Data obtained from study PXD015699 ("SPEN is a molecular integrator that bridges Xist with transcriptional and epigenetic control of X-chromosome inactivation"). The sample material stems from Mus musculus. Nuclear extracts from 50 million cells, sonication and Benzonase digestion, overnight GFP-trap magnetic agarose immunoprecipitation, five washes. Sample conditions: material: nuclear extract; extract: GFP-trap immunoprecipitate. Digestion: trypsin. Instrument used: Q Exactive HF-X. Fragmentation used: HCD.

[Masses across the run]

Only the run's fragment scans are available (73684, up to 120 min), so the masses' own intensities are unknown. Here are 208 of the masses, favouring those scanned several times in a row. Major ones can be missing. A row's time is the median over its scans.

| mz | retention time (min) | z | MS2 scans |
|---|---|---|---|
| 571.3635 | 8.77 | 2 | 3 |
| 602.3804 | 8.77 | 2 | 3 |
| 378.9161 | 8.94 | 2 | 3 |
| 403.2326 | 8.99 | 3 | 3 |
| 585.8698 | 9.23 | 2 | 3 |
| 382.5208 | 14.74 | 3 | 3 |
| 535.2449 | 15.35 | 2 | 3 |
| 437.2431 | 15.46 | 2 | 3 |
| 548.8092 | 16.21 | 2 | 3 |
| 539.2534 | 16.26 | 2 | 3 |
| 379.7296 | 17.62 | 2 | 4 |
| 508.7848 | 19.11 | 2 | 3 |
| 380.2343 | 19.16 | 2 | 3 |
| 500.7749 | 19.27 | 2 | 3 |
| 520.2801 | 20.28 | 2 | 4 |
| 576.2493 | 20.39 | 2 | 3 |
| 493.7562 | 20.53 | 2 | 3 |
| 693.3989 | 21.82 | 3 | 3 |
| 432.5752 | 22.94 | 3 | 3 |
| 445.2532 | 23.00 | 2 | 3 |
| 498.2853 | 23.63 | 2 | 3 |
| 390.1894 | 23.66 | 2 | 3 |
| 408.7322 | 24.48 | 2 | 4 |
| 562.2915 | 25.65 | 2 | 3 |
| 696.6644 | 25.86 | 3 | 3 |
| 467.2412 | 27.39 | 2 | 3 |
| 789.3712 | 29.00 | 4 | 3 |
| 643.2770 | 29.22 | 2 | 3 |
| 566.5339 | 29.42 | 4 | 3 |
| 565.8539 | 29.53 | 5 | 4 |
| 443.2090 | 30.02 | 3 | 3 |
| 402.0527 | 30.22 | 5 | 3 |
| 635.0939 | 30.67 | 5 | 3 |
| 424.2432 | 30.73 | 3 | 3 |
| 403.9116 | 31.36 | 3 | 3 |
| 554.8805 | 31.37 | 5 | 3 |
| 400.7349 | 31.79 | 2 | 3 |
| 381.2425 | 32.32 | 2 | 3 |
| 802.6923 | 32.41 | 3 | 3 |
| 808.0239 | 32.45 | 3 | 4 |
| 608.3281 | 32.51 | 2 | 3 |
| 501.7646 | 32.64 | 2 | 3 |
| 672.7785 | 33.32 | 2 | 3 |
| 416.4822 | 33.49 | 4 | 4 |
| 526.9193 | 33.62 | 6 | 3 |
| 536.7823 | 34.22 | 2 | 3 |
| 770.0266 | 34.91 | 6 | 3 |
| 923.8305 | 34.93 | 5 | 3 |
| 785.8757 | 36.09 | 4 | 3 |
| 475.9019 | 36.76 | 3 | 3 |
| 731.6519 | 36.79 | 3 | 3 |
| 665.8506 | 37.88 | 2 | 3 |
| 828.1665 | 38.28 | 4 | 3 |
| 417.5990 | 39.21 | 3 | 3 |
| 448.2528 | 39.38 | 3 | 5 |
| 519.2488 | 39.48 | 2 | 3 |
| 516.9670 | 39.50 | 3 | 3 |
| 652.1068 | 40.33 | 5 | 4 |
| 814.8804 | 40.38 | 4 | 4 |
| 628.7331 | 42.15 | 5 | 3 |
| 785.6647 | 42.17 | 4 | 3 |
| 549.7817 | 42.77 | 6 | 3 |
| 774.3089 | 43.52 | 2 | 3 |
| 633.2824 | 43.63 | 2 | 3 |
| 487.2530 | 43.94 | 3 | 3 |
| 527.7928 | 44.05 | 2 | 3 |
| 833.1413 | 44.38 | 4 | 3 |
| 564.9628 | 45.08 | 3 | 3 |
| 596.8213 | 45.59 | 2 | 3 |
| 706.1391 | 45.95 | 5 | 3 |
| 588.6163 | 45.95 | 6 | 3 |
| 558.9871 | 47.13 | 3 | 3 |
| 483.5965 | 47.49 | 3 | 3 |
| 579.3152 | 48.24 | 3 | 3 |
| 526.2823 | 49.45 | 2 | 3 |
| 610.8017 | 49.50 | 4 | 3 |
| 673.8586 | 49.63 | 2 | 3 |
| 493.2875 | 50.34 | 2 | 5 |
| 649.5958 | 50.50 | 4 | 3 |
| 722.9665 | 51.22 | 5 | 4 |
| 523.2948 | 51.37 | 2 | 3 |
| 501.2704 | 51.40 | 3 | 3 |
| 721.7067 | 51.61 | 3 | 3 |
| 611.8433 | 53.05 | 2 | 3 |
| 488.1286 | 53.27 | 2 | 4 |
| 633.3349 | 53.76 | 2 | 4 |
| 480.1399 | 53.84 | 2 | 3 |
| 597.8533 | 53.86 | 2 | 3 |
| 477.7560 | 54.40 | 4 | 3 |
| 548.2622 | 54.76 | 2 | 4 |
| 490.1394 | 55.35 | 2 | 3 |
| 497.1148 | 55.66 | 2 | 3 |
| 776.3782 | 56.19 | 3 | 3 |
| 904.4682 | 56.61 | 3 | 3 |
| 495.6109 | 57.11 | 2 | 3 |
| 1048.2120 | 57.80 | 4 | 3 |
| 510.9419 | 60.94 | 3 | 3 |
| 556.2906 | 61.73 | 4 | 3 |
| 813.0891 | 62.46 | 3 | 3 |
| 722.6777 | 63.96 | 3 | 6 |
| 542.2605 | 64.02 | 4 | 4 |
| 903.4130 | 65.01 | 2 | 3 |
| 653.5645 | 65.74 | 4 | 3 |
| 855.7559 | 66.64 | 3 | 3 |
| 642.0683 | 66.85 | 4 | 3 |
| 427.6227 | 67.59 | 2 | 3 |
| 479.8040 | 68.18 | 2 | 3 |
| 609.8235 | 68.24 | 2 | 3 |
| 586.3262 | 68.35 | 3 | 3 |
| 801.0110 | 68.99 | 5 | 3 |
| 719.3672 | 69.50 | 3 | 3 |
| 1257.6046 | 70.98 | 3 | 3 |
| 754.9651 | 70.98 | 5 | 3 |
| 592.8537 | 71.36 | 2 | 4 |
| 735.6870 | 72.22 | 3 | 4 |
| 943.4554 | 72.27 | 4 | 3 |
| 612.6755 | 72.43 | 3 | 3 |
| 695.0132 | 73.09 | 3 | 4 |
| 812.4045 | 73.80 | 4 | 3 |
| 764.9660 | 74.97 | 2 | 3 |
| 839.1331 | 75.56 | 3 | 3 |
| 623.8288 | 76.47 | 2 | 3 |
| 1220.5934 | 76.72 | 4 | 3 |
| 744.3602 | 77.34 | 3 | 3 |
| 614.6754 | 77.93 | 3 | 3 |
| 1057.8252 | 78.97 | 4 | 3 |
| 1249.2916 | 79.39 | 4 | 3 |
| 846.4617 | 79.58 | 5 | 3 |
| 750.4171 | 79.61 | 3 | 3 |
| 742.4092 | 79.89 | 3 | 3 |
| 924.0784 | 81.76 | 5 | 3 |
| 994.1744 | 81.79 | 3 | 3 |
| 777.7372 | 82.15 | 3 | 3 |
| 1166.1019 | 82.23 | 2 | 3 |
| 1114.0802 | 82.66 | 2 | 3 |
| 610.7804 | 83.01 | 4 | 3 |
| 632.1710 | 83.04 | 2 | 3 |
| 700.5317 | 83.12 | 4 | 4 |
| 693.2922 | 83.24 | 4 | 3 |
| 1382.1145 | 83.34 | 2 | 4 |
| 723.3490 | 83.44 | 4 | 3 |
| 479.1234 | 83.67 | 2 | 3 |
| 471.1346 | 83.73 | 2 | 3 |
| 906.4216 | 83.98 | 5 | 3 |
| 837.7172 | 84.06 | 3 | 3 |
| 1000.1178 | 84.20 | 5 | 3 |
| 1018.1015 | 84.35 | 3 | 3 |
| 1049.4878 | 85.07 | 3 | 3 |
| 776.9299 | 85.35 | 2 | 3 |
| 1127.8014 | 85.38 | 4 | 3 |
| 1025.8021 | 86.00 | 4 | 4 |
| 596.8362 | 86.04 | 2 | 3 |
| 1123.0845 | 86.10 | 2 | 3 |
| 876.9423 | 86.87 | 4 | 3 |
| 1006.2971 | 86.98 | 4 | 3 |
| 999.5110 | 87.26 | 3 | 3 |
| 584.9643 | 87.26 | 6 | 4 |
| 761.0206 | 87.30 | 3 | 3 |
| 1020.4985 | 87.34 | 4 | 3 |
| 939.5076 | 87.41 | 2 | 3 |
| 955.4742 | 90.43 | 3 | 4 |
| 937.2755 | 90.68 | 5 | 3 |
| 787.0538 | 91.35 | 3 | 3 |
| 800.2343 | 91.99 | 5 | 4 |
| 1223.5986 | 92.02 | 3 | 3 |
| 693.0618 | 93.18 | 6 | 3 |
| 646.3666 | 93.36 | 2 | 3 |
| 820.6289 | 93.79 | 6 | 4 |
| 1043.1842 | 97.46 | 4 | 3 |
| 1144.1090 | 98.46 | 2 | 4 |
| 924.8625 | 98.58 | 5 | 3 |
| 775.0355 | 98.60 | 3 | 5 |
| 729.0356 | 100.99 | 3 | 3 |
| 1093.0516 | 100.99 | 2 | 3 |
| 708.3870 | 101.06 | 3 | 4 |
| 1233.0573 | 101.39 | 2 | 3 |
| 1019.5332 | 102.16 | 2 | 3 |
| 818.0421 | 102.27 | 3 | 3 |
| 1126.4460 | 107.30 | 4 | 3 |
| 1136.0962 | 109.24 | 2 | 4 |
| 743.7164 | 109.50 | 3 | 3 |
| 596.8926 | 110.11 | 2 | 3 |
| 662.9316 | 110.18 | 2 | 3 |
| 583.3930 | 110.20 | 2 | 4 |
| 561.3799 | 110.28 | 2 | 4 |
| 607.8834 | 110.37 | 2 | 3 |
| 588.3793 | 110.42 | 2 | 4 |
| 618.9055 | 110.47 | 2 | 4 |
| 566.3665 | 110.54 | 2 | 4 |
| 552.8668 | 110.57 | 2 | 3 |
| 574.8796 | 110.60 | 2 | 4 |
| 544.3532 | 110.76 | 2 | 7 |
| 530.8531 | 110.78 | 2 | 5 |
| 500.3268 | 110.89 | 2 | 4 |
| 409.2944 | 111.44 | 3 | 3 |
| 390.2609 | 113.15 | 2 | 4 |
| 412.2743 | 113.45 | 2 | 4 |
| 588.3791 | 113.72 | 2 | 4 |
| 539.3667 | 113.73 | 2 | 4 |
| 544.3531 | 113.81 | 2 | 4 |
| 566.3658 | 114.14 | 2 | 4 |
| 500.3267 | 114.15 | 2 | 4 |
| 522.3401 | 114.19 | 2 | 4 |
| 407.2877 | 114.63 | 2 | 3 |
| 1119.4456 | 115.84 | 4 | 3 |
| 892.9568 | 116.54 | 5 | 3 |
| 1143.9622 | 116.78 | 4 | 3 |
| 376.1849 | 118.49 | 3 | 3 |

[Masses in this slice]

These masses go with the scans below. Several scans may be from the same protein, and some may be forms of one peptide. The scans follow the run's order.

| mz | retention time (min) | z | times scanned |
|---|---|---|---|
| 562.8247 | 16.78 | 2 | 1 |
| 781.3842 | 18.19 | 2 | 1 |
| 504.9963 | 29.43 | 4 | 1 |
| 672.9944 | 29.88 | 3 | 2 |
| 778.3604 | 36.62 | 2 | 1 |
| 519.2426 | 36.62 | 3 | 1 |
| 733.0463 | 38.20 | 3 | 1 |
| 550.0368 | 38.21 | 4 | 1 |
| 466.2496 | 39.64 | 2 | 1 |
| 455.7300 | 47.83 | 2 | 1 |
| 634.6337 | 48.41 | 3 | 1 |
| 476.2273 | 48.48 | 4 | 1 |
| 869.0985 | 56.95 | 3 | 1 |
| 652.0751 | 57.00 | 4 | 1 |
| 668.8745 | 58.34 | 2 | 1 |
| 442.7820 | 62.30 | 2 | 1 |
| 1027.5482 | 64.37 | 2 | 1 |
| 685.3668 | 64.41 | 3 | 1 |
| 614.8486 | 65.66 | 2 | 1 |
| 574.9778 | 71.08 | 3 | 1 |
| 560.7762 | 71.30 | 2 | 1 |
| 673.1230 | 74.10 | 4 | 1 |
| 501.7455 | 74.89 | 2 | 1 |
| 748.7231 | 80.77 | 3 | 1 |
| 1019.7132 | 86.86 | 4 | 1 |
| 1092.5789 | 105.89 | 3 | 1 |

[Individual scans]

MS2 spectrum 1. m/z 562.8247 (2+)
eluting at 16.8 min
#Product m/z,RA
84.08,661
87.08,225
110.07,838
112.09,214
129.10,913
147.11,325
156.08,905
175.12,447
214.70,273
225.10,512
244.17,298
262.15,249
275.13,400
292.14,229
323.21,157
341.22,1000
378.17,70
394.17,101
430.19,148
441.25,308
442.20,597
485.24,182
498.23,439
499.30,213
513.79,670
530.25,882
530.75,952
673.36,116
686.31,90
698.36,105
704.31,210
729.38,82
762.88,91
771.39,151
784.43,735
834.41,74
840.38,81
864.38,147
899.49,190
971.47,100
ID: ESSRPVKPPK (very likely, 90%)
Protein: Bromodomain-containing protein 4 (Brd4, Q9ESU6)
Interpreted peaks: 147.11 y1 +K | 244.17 y2 +P | 341.22 y3 +P | 784.43 b7 | 441.25 b8++ +P | 129.10 y1-H2O | 323.21 y3-H2O | 84.08 immonium K-NH3 | 112.09 immonium R-NH3

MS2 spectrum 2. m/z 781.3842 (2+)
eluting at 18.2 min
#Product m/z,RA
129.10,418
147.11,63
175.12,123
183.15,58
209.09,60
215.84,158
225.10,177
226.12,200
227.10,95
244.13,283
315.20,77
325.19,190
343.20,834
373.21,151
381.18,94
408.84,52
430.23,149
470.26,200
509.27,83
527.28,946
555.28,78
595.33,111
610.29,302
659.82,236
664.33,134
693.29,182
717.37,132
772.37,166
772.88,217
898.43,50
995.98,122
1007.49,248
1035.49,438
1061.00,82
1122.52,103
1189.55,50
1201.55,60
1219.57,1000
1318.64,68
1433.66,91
ID: KDVPDSQQHPGPEK (near certain, 99%)
Protein: Bromodomain-containing protein 4 (Brd4, Q9ESU6)
Interpreted peaks: 147.11 y1 +K | 373.21 y3 +PE | 430.23 y4 +G | 527.28 y5 +P | 1007.49 y9 | 1122.52 y10 +D | 1219.57 y11 +P | 610.29 y11++ | 1318.64 y12 +V | 659.82 y12++ | 1433.66 y13 +D | 244.13 b2 +KD | 343.20 b3 +V | 555.28 b5 +PD | 898.43 b8 +SQQ | 1035.49 b9 +H | 129.10 y1-H2O | 509.27 y5-H2O | 1201.55 y11-H2O | 226.12 b2-H2O | 227.10 b2-NH3 | 325.19 b3-H2O | 315.20 a3 | 772.37 precursor-H2O++ | 772.88 precursor-NH3++ | 381.18 int(PGPE) | 693.29 int(PDSQQH)

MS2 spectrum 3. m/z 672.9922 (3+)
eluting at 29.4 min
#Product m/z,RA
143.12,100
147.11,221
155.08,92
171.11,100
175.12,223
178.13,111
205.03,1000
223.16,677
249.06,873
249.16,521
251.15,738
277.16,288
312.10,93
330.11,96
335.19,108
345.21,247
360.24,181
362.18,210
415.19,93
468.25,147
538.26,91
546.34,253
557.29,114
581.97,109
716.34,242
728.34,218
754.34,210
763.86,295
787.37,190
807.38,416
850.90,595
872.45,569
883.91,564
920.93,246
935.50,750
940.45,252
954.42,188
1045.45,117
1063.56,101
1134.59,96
ID: HLEGTSEEAQPAREFTSK (near certain, 99%)
Protein: E3 ubiquitin-protein ligase Topors (Topors, Q80Z37)
Interpreted peaks: 147.11 y1 +K | 335.19 y3 +TS | 935.50 y8 | 468.25 y8++ | 1063.56 y9 +Q | 1134.59 y10 +A | 883.91 y16++ | 940.45 y17++ +L | 251.15 b2 +HL | 538.26 b5 +EGT | 754.34 b7 +SE | 954.42 b9 +EA | 362.18 b3-H2O | 223.16 a2

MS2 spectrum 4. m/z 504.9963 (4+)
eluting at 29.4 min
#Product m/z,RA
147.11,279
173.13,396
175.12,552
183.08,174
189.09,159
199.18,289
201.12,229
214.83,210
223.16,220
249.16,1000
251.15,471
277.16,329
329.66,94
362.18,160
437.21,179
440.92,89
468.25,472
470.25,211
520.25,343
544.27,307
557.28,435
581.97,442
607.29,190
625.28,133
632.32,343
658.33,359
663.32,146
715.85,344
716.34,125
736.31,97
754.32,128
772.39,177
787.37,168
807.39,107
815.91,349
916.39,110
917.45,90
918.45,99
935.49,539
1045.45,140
Same neutral mass as scan 3, in a different charge state and at about the same time. Recurring here: that scan's b2, y1, y8 and y8++.
ID: HLEGTSEEAQPAREFTSK (very likely, 90%)
Protein: E3 ubiquitin-protein ligase Topors (Topors, Q80Z37)
Interpreted peaks: 147.11 y1 +K | 935.49 y8 | 468.25 y8++ | 632.32 y11++ +EAQ | 251.15 b2 +HL | 437.21 b4 +EG | 362.18 b3-H2O | 520.25 b5-H2O | 607.29 b6-H2O | 223.16 a2
Probable second peptide in the scan: YLLSLKEKEEETSGHTR (4+), giving 175.12 y1 | 277.16 b2 | 470.25 y4 | 557.28 y5 | 658.33 y6 | 787.37 y7 | 1045.45 y9

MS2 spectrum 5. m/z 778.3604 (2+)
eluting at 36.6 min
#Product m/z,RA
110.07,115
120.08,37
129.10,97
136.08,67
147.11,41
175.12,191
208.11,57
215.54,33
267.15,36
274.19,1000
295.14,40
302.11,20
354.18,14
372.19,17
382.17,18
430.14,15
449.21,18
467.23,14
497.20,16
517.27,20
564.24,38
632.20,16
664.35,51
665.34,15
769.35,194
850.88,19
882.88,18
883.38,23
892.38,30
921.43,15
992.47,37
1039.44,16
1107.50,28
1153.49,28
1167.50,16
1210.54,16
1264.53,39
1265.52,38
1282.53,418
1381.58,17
ID: EYRDAQEFGADVR (near certain, 99%)
Protein: Bromodomain-containing protein 4 (Brd4, Q9ESU6)
Interpreted peaks: 175.12 y1 +R | 274.19 y2 +V | 517.27 y5 +GAD | 664.35 y6 +F | 921.43 y8 +QE | 992.47 y9 +A | 1107.50 y10 +D | 449.21 b3 +EYR | 564.24 b4 +D | 382.17 b6++ +AQ | 892.38 b7 +E | 1039.44 b8 +F | 1167.50 b10 +GA | 1282.53 b11 +D | 1381.58 b12 +V | 372.19 y3-NH3 | 1264.53 b11-H2O | 1265.52 b11-NH3 | 769.35 precursor-H2O++ | 120.08 immonium F | 136.08 immonium Y

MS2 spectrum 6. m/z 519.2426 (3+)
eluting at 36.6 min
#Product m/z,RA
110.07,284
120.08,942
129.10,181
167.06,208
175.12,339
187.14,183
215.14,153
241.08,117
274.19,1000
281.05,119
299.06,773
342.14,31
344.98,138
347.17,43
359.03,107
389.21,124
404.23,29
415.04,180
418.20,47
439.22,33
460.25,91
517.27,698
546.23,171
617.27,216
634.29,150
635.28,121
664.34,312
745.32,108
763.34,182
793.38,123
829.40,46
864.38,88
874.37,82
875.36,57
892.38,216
The same neutral mass as scan 5, at another charge and at about the same time. Shared peaks include scan 5's b7, y1, y2, y5 and y6.
ID: EYRDAQEFGADVR (near certain, 99%)
Protein: Bromodomain-containing protein 4 (Brd4, Q9ESU6)
Interpreted peaks: 175.12 y1 +R | 274.19 y2 +V | 389.21 y3 +D | 460.25 y4 +A | 517.27 y5 +G | 664.34 y6 +F | 793.38 y7 +E | 635.28 b5 | 763.34 b6 +Q | 892.38 b7 +E | 546.23 b4-H2O | 617.27 b5-H2O | 745.32 b6-H2O | 874.37 b7-H2O | 875.36 b7-NH3 | 120.08 immonium F

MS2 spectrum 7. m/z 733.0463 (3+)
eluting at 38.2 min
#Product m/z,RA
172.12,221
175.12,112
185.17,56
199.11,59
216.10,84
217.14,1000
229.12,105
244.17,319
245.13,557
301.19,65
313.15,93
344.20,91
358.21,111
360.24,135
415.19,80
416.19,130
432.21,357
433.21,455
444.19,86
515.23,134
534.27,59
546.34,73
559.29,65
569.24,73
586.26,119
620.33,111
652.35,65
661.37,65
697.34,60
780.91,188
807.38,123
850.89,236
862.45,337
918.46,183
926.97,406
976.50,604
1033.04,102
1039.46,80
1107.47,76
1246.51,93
ID: MLVEYTQNQKEVLSEKEK with an M+1 precursor (very likely, 90%)
Protein: Regulation of nuclear pre-mRNA domain-containing protein 1B (Rprd1b, Q9CSU0)
Interpreted peaks: 620.33 y5 | 780.91 y13++ | 862.45 y14++ +Y | 926.97 y15++ +E | 976.50 y16++ +V | 1033.04 y17++ +L | 245.13 b2 +ML | 344.20 b3 +V | 918.46 y15-NH3++ | 217.14 a2 | 229.12 int(VE)

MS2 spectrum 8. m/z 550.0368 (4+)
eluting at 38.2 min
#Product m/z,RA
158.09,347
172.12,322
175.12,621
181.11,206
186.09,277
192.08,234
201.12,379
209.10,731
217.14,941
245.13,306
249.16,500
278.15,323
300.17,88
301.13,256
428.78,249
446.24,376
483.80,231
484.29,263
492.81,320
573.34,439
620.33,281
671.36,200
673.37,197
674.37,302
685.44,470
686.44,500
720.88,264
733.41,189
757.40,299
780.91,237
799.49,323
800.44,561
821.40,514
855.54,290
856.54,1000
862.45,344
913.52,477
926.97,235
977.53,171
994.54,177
ID: MLVEYTQNQKEVLSEKEK with an M+1 precursor (very likely, 90%)
Protein: Regulation of nuclear pre-mRNA domain-containing protein 1B (Rprd1b, Q9CSU0)
Interpreted peaks: 620.33 y5 | 733.41 y6 +L | 780.91 y13++ | 862.45 y14++ +Y | 926.97 y15++ +E | 245.13 b2 +ML | 217.14 a2

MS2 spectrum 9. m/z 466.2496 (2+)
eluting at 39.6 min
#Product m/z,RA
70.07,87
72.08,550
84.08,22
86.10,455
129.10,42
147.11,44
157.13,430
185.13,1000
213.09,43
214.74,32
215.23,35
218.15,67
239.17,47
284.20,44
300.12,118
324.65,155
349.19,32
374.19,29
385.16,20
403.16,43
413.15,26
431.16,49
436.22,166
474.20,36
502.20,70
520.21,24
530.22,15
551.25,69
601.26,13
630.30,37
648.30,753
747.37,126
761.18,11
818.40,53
ID: LAVPDSMAK (likely, 75%)
Interpreted peaks: 147.11 y1 +K | 218.15 y2 +A | 349.19 y3 +M | 436.22 y4 +S | 551.25 y5 +D | 648.30 y6 +P | 324.65 y6++ | 747.37 y7 +V | 374.19 y7++ | 818.40 y8 +A | 185.13 b2 +LA | 284.20 b3 +V | 129.10 y1-H2O | 630.30 y6-H2O | 157.13 a2 | 213.09 int(PD) | 300.12 int(PDS) | 431.16 int(PDSM) | 502.20 int(PDSMA) | 70.07 immonium P | 72.08 immonium V | 84.08 immonium K-NH3 | 86.10 immonium L/I

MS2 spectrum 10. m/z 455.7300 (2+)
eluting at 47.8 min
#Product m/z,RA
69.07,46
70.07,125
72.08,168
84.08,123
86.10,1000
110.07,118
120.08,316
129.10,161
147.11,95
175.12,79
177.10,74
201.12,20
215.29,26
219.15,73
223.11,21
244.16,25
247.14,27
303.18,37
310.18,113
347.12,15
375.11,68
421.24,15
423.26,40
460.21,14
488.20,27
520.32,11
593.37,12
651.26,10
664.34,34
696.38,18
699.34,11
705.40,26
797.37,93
ID: KDEDYLK (very likely, 85%)
Protein: Rho GTPase-activating protein 20 (Arhgap20, Q6IFT4)
Interpreted peaks: 147.11 y1 +K | 423.26 y3 +YL | 488.20 b4 | 651.26 b5 +Y | 129.10 y1-H2O | 460.21 a4 | 84.08 immonium K-NH3 | 86.10 immonium L/I

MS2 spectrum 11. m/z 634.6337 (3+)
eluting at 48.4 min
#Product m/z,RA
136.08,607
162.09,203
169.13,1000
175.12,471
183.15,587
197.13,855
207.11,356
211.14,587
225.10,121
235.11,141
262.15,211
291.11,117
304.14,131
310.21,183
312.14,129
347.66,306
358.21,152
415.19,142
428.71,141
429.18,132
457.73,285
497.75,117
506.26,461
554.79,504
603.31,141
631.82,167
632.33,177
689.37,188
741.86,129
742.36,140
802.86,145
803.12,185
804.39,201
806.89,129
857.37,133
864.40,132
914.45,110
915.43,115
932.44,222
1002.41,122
ID: HGGHSFAYLQDALQDSR (near certain, 99%)
Protein: E3 ubiquitin-protein ligase TRIM71 (Trim71, Q1PSW8)
Interpreted peaks: 175.12 y1 +R | 262.15 y2 +S | 804.39 y7 | 932.44 y8 +Q | 312.14 b6++ | 347.66 b7++ +A | 857.37 b8 +Y | 429.18 b8++ | 864.40 b16++ | 136.08 immonium Y

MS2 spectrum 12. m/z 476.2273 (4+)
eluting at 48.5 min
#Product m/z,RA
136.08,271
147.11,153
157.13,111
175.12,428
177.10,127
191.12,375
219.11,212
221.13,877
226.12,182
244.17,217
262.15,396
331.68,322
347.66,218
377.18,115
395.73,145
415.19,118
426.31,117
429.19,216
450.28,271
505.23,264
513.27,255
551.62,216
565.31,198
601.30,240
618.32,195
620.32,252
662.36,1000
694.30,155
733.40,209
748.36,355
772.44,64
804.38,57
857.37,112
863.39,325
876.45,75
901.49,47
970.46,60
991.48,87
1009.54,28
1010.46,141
Same neutral mass as scan 11, in a different charge state and at about the same time. Recurring here: scan 11's b7++, b8, b8++, y1, y2 and y7.
ID: HGGHSFAYLQDALQDSR (near certain, 99%)
Protein: E3 ubiquitin-protein ligase TRIM71 (Trim71, Q1PSW8)
Interpreted peaks: 175.12 y1 +R | 262.15 y2 +S | 377.18 y3 +D | 505.23 y4 +Q | 618.32 y5 +L | 804.38 y7 +DA | 694.30 b7 | 347.66 b7++ | 857.37 b8 +Y | 429.19 b8++ | 970.46 b9 +L | 601.30 y5-NH3 | 748.36 y13-H2O++ | 136.08 immonium Y

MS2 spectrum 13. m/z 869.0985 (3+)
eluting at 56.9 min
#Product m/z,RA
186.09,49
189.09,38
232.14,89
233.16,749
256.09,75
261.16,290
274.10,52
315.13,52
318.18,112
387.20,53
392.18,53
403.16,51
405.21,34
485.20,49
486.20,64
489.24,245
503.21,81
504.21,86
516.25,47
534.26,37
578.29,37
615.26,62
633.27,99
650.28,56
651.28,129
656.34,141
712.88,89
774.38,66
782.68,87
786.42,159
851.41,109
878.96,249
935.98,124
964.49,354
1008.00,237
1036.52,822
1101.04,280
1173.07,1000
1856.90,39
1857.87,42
ID: FLGSEGSGNGQFLRPQGVAVDQEGR (near certain, 99%)
Protein: E3 ubiquitin-protein ligase TRIM71 (Trim71, Q1PSW8)
Interpreted peaks: 232.14 y2 +GR | 489.24 y4 +QE | 774.38 y7 +AVD | 578.29 y11++ | 656.34 y12++ +R | 712.88 y13++ +L | 786.42 y14++ +F | 878.96 y16++ +GQ | 935.98 y17++ +N | 964.49 y18++ +G | 1008.00 y19++ +S | 1036.52 y20++ +G | 1101.04 y21++ +E | 1173.07 y23++ +GS | 261.16 b2 +FL | 318.18 b3 +G | 405.21 b4 +S | 387.20 b4-H2O | 516.25 b5-H2O | 233.16 a2 | 186.09 int(GQ) | 256.09 int(GSE-H2O) | 274.10 int(GSE) | 315.13 int(QEG)

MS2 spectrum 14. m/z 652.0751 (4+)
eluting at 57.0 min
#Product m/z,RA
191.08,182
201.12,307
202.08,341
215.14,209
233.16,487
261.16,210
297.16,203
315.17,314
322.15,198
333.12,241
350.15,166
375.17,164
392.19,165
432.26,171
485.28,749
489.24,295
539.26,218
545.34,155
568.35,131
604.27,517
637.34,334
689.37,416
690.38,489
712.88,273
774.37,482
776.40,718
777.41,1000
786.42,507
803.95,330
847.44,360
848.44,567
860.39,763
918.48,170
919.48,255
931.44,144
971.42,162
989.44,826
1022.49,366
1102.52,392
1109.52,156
The same neutral mass as scan 13, at another charge and at about the same time. The peaks in common include scan 13's b2, y4, y7, y13++ and y14++.
ID: FLGSEGSGNGQFLRPQGVAVDQEGR (very likely, 90%)
Protein: E3 ubiquitin-protein ligase TRIM71 (Trim71, Q1PSW8)
Interpreted peaks: 489.24 y4 | 604.27 y5 +D | 774.37 y7 +AV | 712.88 y13++ | 786.42 y14++ +F | 261.16 b2 +FL | 777.41 y14-H2O++ | 233.16 a2
Probable second peptide in the scan: NSLESYAFNMK (2+), giving 202.08 b2 | 315.17 b3 | 392.19 y3 | 539.26 y4 | 860.39 y7 | 989.44 y8 | 1102.52 y9

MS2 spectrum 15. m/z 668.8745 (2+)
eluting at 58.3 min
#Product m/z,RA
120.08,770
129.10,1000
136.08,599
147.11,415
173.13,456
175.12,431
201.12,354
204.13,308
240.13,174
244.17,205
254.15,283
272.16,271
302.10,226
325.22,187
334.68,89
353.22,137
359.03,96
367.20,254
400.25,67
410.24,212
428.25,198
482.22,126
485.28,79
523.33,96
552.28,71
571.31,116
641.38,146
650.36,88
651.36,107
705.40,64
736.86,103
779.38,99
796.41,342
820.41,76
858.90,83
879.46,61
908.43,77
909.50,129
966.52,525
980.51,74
ID: IGTVGLQPPAMPR (near certain, 99%)
Protein: Histone acetyltransferase (Kat7, A0AA74KSS6)
Interpreted peaks: 175.12 y1 +R | 571.31 y5 | 334.68 y6++ +P | 796.41 y7 +Q | 909.50 y8 +L | 966.52 y9 +G | 272.16 b3 +IGT | 428.25 b5 +VG | 779.38 y7-NH3 | 254.15 b3-H2O | 353.22 b4-H2O | 410.24 b5-H2O | 523.33 b6-H2O | 244.17 a3 | 400.25 a5

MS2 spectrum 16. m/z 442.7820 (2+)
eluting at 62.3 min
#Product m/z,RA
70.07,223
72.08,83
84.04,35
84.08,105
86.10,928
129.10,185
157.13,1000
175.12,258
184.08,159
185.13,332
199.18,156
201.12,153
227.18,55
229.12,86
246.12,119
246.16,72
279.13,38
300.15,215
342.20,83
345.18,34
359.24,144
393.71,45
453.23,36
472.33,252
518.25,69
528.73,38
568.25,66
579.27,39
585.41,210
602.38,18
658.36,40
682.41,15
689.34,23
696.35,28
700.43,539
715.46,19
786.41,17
ID: ALDILLAR (near certain, 99%)
Protein: E3 ubiquitin-protein ligase TRIM71 (Trim71, Q1PSW8)
Interpreted peaks: 175.12 y1 +R | 246.16 y2 +A | 359.24 y3 +L | 585.41 y5 +IL | 700.43 y6 +D | 185.13 b2 +AL | 300.15 b3 +D | 342.20 y6-NH3++ | 157.13 a2 | 199.18 int(IL-CO) | 201.12 int(LD-CO) | 227.18 int(IL) | 229.12 int(LD) | 86.10 immonium L/I

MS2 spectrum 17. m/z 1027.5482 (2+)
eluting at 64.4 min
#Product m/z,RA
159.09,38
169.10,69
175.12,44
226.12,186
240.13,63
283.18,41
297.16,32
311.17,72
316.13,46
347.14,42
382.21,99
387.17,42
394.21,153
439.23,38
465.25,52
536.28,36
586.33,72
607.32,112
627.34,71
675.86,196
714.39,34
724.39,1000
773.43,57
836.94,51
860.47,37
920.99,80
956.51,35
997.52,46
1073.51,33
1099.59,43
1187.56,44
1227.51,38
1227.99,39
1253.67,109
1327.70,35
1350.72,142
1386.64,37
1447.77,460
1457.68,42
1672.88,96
ID: AAAPAPQPPPGPAASPGSLLMR (near certain, 99%)
Protein: E3 ubiquitin-protein ligase TRIM71 (Trim71, Q1PSW8)
Interpreted peaks: 175.12 y1 +R | 773.43 y7 | 860.47 y8 +S | 1099.59 y11 +PAA | 1253.67 y13 +PG | 627.34 y13++ | 1350.72 y14 +P | 675.86 y14++ | 1447.77 y15 +P | 724.39 y15++ | 1672.88 y17 +PQ | 836.94 y17++ | 920.99 y19++ +PA | 956.51 y20++ +A | 311.17 b4 | 382.21 b5 +A | 607.32 b7 +PQ | 283.18 a4 | 169.10 int(AP) | 226.12 int(PQ) | 240.13 int(AAP) | 297.16 int(APQ) | 394.21 int(PAPQ)

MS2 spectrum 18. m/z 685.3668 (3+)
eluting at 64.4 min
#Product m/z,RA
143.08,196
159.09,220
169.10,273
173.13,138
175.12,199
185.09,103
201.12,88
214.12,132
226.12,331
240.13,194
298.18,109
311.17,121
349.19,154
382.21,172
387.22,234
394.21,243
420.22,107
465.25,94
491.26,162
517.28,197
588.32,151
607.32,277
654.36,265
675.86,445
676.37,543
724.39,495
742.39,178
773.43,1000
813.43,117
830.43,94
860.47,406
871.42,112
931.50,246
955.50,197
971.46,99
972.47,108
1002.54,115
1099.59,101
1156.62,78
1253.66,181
The same neutral mass as scan 17, at another charge and at about the same time. Recurring here: scan 17's b7, y1, y7, y8, y11, y13, y14++ and y15++.
ID: AAAPAPQPPPGPAASPGSLLMR (near certain, 99%)
Protein: E3 ubiquitin-protein ligase TRIM71 (Trim71, Q1PSW8)
Interpreted peaks: 175.12 y1 +R | 773.43 y7 | 387.22 y7++ | 860.47 y8 +S | 931.50 y9 +A | 1002.54 y10 +A | 1099.59 y11 +P | 1156.62 y12 +G | 1253.66 y13 +P | 675.86 y14++ +P | 724.39 y15++ +P | 143.08 b2 +AA | 214.12 b3 +A | 311.17 b4 +P | 382.21 b5 +A | 607.32 b7 +PQ | 955.50 b11 | 169.10 int(AP) | 173.13 int(SL-CO) | 185.09 int(SP) | 201.12 int(SL) | 226.12 int(PQ) | 240.13 int(AAP) | 349.19 int(PPPG) | 394.21 int(PAPQ) | 420.22 int(PQPP) | 491.26 int(PAPQP) | 517.28 int(PQPPP) | 588.32 int(PAPQPP) | 676.37 y14++ 13C

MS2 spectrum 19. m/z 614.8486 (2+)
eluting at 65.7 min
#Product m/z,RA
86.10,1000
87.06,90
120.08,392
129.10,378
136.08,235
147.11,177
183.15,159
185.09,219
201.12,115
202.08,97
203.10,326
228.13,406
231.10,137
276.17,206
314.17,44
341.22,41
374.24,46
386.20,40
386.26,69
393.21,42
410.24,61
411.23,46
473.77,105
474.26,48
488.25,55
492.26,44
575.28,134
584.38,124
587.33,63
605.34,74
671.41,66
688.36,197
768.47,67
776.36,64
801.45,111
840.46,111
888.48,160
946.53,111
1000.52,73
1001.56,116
ID: INLSILSPDTR (near certain, 99%)
Protein: Probable ATP-dependent RNA helicase DHX34 (Dhx34, Q9DBV3)
Interpreted peaks: 276.17 y2 +TR | 488.25 y4 +PD | 575.28 y5 +S | 688.36 y6 +L | 801.45 y7 +I | 888.48 y8 +S | 1001.56 y9 +L | 228.13 b2 +IN | 341.22 b3 +L | 410.24 b4-H2O | 185.09 int(SP) | 201.12 int(LS) | 86.10 immonium L/I | 87.06 immonium N

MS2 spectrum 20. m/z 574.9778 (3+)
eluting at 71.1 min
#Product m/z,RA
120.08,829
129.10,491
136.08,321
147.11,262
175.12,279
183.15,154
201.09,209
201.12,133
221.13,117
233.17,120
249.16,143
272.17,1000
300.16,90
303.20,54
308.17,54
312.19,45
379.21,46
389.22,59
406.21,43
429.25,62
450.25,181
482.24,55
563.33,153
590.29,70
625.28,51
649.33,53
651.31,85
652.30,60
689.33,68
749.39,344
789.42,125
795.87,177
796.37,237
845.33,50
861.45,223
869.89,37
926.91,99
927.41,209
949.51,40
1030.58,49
ID: HGIAALADLPLTYDPR (near certain, 99%)
Protein: Probable ATP-dependent RNA helicase DHX34 (Dhx34, Q9DBV3)
Interpreted peaks: 175.12 y1 +R | 272.17 y2 +P | 651.31 y5 +TYD | 861.45 y7 +PL | 308.17 b3 +HGI | 379.21 b4 +A | 450.25 b5 +A | 563.33 b6 +L | 749.39 b8 +AD | 300.16 int(LAD) | 312.19 int(PLT) | 590.29 int(PLTYD) | 136.08 immonium Y

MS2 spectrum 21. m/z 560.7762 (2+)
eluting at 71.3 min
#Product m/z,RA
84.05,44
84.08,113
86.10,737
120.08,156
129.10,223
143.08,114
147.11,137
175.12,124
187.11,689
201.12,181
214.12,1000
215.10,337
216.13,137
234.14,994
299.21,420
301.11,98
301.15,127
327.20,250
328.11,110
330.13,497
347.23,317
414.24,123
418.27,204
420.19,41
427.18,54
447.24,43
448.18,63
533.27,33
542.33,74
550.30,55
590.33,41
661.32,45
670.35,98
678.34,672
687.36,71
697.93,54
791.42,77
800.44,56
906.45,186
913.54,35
ID: DVDIPQFMR (near certain, 98%)
Protein: E3 ubiquitin-protein ligase Topors (Topors, Q80Z37)
Interpreted peaks: 175.12 y1 +R | 678.34 y5 | 791.42 y6 +I | 906.45 y7 +D | 215.10 b2 +DV | 330.13 b3 +D | 661.32 y5-NH3 | 187.11 a2 | 84.05 immonium Q-NH3 | 86.10 immonium L/I | 120.08 immonium F

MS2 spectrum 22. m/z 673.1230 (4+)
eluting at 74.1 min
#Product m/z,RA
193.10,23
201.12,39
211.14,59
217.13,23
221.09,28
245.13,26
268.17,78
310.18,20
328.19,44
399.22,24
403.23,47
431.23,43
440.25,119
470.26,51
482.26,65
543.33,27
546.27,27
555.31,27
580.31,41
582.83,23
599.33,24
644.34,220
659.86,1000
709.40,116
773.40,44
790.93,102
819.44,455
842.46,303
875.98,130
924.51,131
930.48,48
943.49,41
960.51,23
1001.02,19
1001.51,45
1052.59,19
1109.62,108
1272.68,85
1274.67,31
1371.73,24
ID: LMTDRRIGCLLSGGLDSSLVAASLLK (toss-up, 60%)
Protein: Asparagine synthetase [glutamine-hydrolyzing] (Asns, Q61024), if the peptide is right
Interpreted peaks: 709.40 y15++ | 245.13 b2 +LM | 773.40 b6 | 580.31 b10++ | 1272.68 b11 +L | 217.13 a2

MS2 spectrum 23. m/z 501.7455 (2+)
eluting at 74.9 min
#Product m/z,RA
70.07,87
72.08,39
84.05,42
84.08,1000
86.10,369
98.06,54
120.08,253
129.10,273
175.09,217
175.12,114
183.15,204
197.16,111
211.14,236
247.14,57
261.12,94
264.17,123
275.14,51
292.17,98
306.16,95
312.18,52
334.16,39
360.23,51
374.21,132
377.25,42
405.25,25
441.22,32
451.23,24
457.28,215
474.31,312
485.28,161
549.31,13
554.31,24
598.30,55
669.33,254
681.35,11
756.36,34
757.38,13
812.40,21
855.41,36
ID: FWAFFER (near certain, 99%)
Protein: Probable ATP-dependent RNA helicase DHX34 (Dhx34, Q9DBV3)
Interpreted peaks: 175.12 y1 +R | 451.23 y3 +FE | 598.30 y4 +F | 669.33 y5 +A | 855.41 y6 +W | 334.16 b2 +FW | 306.16 a2 | 84.05 immonium E-H2O | 120.08 immonium F

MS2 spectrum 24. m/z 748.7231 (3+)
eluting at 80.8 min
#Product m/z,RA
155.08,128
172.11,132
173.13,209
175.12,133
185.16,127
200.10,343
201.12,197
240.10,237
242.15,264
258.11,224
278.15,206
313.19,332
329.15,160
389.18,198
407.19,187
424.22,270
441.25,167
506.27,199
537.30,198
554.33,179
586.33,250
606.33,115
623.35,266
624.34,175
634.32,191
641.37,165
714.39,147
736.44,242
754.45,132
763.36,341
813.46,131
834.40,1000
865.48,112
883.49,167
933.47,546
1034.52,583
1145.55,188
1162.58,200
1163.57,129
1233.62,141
ID: QALQLSIEQAQTVAEQVEMK (near certain, 99%)
Protein: E3 ubiquitin-protein ligase TRIM71 (Trim71, Q1PSW8)
Interpreted peaks: 278.15 y2 +MK | 407.19 y3 +E | 506.27 y4 +V | 634.32 y5 +Q | 763.36 y6 +E | 834.40 y7 +A | 933.47 y8 +V | 1034.52 y9 +T | 1162.58 y10 +Q | 1233.62 y11 +A | 200.10 b2 +QA | 313.19 b3 +L | 441.25 b4 +Q | 554.33 b5 +L | 641.37 b6 +S | 754.45 b7 +I | 883.49 b8 +E | 389.18 y3-H2O | 1145.55 y10-NH3 | 424.22 b4-NH3 | 537.30 b5-NH3 | 623.35 b6-H2O | 624.34 b6-NH3 | 736.44 b7-H2O | 865.48 b8-H2O | 172.11 a2 | 173.13 int(LS-CO) | 201.12 int(LS) | 240.10 int(EQ-H2O) | 242.15 int(LQ) | 258.11 int(EQ) | 329.15 int(EQA)

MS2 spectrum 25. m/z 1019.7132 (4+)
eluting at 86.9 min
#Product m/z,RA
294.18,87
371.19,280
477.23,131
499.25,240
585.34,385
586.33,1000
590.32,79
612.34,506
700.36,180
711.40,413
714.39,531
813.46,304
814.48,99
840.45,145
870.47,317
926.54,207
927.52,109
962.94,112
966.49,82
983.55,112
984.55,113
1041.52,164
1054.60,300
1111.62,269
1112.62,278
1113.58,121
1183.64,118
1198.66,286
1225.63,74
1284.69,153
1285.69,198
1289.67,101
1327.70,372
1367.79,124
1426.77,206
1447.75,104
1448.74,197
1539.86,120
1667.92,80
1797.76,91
ID: RTFQQIQEEEDDDYPGSYS[Phospho]PQDPSAGPLLTEELIK (long shot, 15%); alternatively RTFQQIQEEEDDDYPGSY[Phospho]SPQDPSAGPLLTEELIK (long shot, 10%)
These differ only in where the modification sits.
Protein: Regulation of nuclear pre-mRNA domain-containing protein 1B (Rprd1b, Q9CSU0), if the peptide is right
Interpreted peaks (first sequence): 1367.79 y13 | 1797.76 b14

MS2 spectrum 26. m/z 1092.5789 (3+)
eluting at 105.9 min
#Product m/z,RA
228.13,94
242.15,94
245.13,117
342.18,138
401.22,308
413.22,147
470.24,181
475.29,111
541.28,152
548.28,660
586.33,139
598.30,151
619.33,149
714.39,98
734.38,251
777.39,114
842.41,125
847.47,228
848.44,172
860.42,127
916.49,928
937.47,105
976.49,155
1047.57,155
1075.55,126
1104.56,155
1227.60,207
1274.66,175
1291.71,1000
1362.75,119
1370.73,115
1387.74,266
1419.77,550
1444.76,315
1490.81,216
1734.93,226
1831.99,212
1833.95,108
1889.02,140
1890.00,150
ID: GPPGPAAASAAQQLGLGPPFAGAPFSILSVFPER (near certain, 99%)
Protein: E3 ubiquitin-protein ligase TRIM71 (Trim71, Q1PSW8)
Interpreted peaks: 401.22 y3 +PER | 734.38 y6 +SVF | 847.47 y7 +L | 1047.57 y9 +SI | 1291.71 y11 +PF | 1362.75 y12 +A | 1419.77 y13 +G | 1490.81 y14 +A | 1734.93 y16 +PF | 1831.99 y17 +P | 916.49 y17++ | 1889.02 y18 +G | 548.28 b7 | 619.33 b8 +A | 777.39 b10 +SA | 848.44 b11 +A | 976.49 b12 +Q | 1104.56 b13 +Q | 1274.66 b15 +LG | 1387.74 b16 +L | 1444.76 b17 +G | 1370.73 b16-NH3 | 228.13 int(GLG) | 242.15 int(QL) | 245.13 int(PF) | 342.18 int(PPF) | 413.22 int(PPFA) | 470.24 int(PPFAG) | 541.28 int(PPFAGA)

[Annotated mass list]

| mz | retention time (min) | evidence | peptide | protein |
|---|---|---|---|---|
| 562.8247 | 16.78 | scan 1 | ESSRPVKPPK | Brd4 |
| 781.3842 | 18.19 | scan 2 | KDVPDSQQHPGPEK | Brd4 |
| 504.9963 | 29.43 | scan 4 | HLEGTSEEAQPAREFTSK | Topors |
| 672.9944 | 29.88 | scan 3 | HLEGTSEEAQPAREFTSK | Topors |
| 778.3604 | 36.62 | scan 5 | EYRDAQEFGADVR | Brd4 |
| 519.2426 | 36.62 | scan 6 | EYRDAQEFGADVR | Brd4 |
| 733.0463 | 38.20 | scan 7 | MLVEYTQNQKEVLSEKEK with an M+1 precursor | Rprd1b |
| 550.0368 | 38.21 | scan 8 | MLVEYTQNQKEVLSEKEK with an M+1 precursor | Rprd1b |
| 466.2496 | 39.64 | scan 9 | LAVPDSMAK (uncertain) | - |
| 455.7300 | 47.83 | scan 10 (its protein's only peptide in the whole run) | KDEDYLK | Arhgap20 (rests on one peptide) |
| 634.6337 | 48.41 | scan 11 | HGGHSFAYLQDALQDSR | Trim71 |
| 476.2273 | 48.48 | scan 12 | HGGHSFAYLQDALQDSR | Trim71 |
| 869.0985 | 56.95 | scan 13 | FLGSEGSGNGQFLRPQGVAVDQEGR | Trim71 |
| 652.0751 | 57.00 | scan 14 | FLGSEGSGNGQFLRPQGVAVDQEGR | Trim71 |
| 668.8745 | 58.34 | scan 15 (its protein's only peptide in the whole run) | IGTVGLQPPAMPR | Kat7 (rests on one peptide) |
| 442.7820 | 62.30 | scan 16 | ALDILLAR | Trim71 |
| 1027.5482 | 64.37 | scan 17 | AAAPAPQPPPGPAASPGSLLMR | Trim71 |
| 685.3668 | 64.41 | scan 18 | AAAPAPQPPPGPAASPGSLLMR | Trim71 |
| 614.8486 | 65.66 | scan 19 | INLSILSPDTR | Dhx34 |
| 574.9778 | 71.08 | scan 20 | HGIAALADLPLTYDPR | Dhx34 |
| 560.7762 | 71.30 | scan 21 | DVDIPQFMR | Topors |
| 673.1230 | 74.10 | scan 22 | LMTDRRIGCLLSGGLDSSLVAASLLK (uncertain) | Asns, if the peptide is right |
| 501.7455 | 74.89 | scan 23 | FWAFFER | Dhx34 |
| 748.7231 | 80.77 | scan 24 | QALQLSIEQAQTVAEQVEMK | Trim71 |
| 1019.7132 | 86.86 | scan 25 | RTFQQIQEEEDDDYPGSYS[Phospho]PQDPSAGPLLTEELIK (only a guess) | Rprd1b, if the peptide is right |
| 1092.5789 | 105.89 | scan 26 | GPPGPAAASAAQQLGLGPPFAGAPFSILSVFPER | Trim71 |

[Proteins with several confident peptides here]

- Scans 1, 2, 5 and 6: 3 peptides of Bromodomain-containing protein 4 (Brd4, Q9ESU6). These scans cover residues 324-347 and 412-424 of its 1400 residues.
- Scans 3, 4 and 21: 2 peptides of E3 ubiquitin-protein ligase Topors (Topors, Q80Z37). These scans cover residues 226-234 and 801-818 of its 1033 residues.
- Scans 11, 12, 13, 14, 16, 17, 18, 24 and 26: 6 peptides of E3 ubiquitin-protein ligase TRIM71 (Trim71, Q1PSW8). These scans cover residues 160-181, 228-261, 293-309, 324-343, 414-421 and 770-794 of its 855 residues.
- Scans 19, 20 and 23: 3 peptides of Probable ATP-dependent RNA helicase DHX34 (Dhx34, Q9DBV3). These scans cover residues 62-68, 90-105 and 108-118 of its 1145 residues.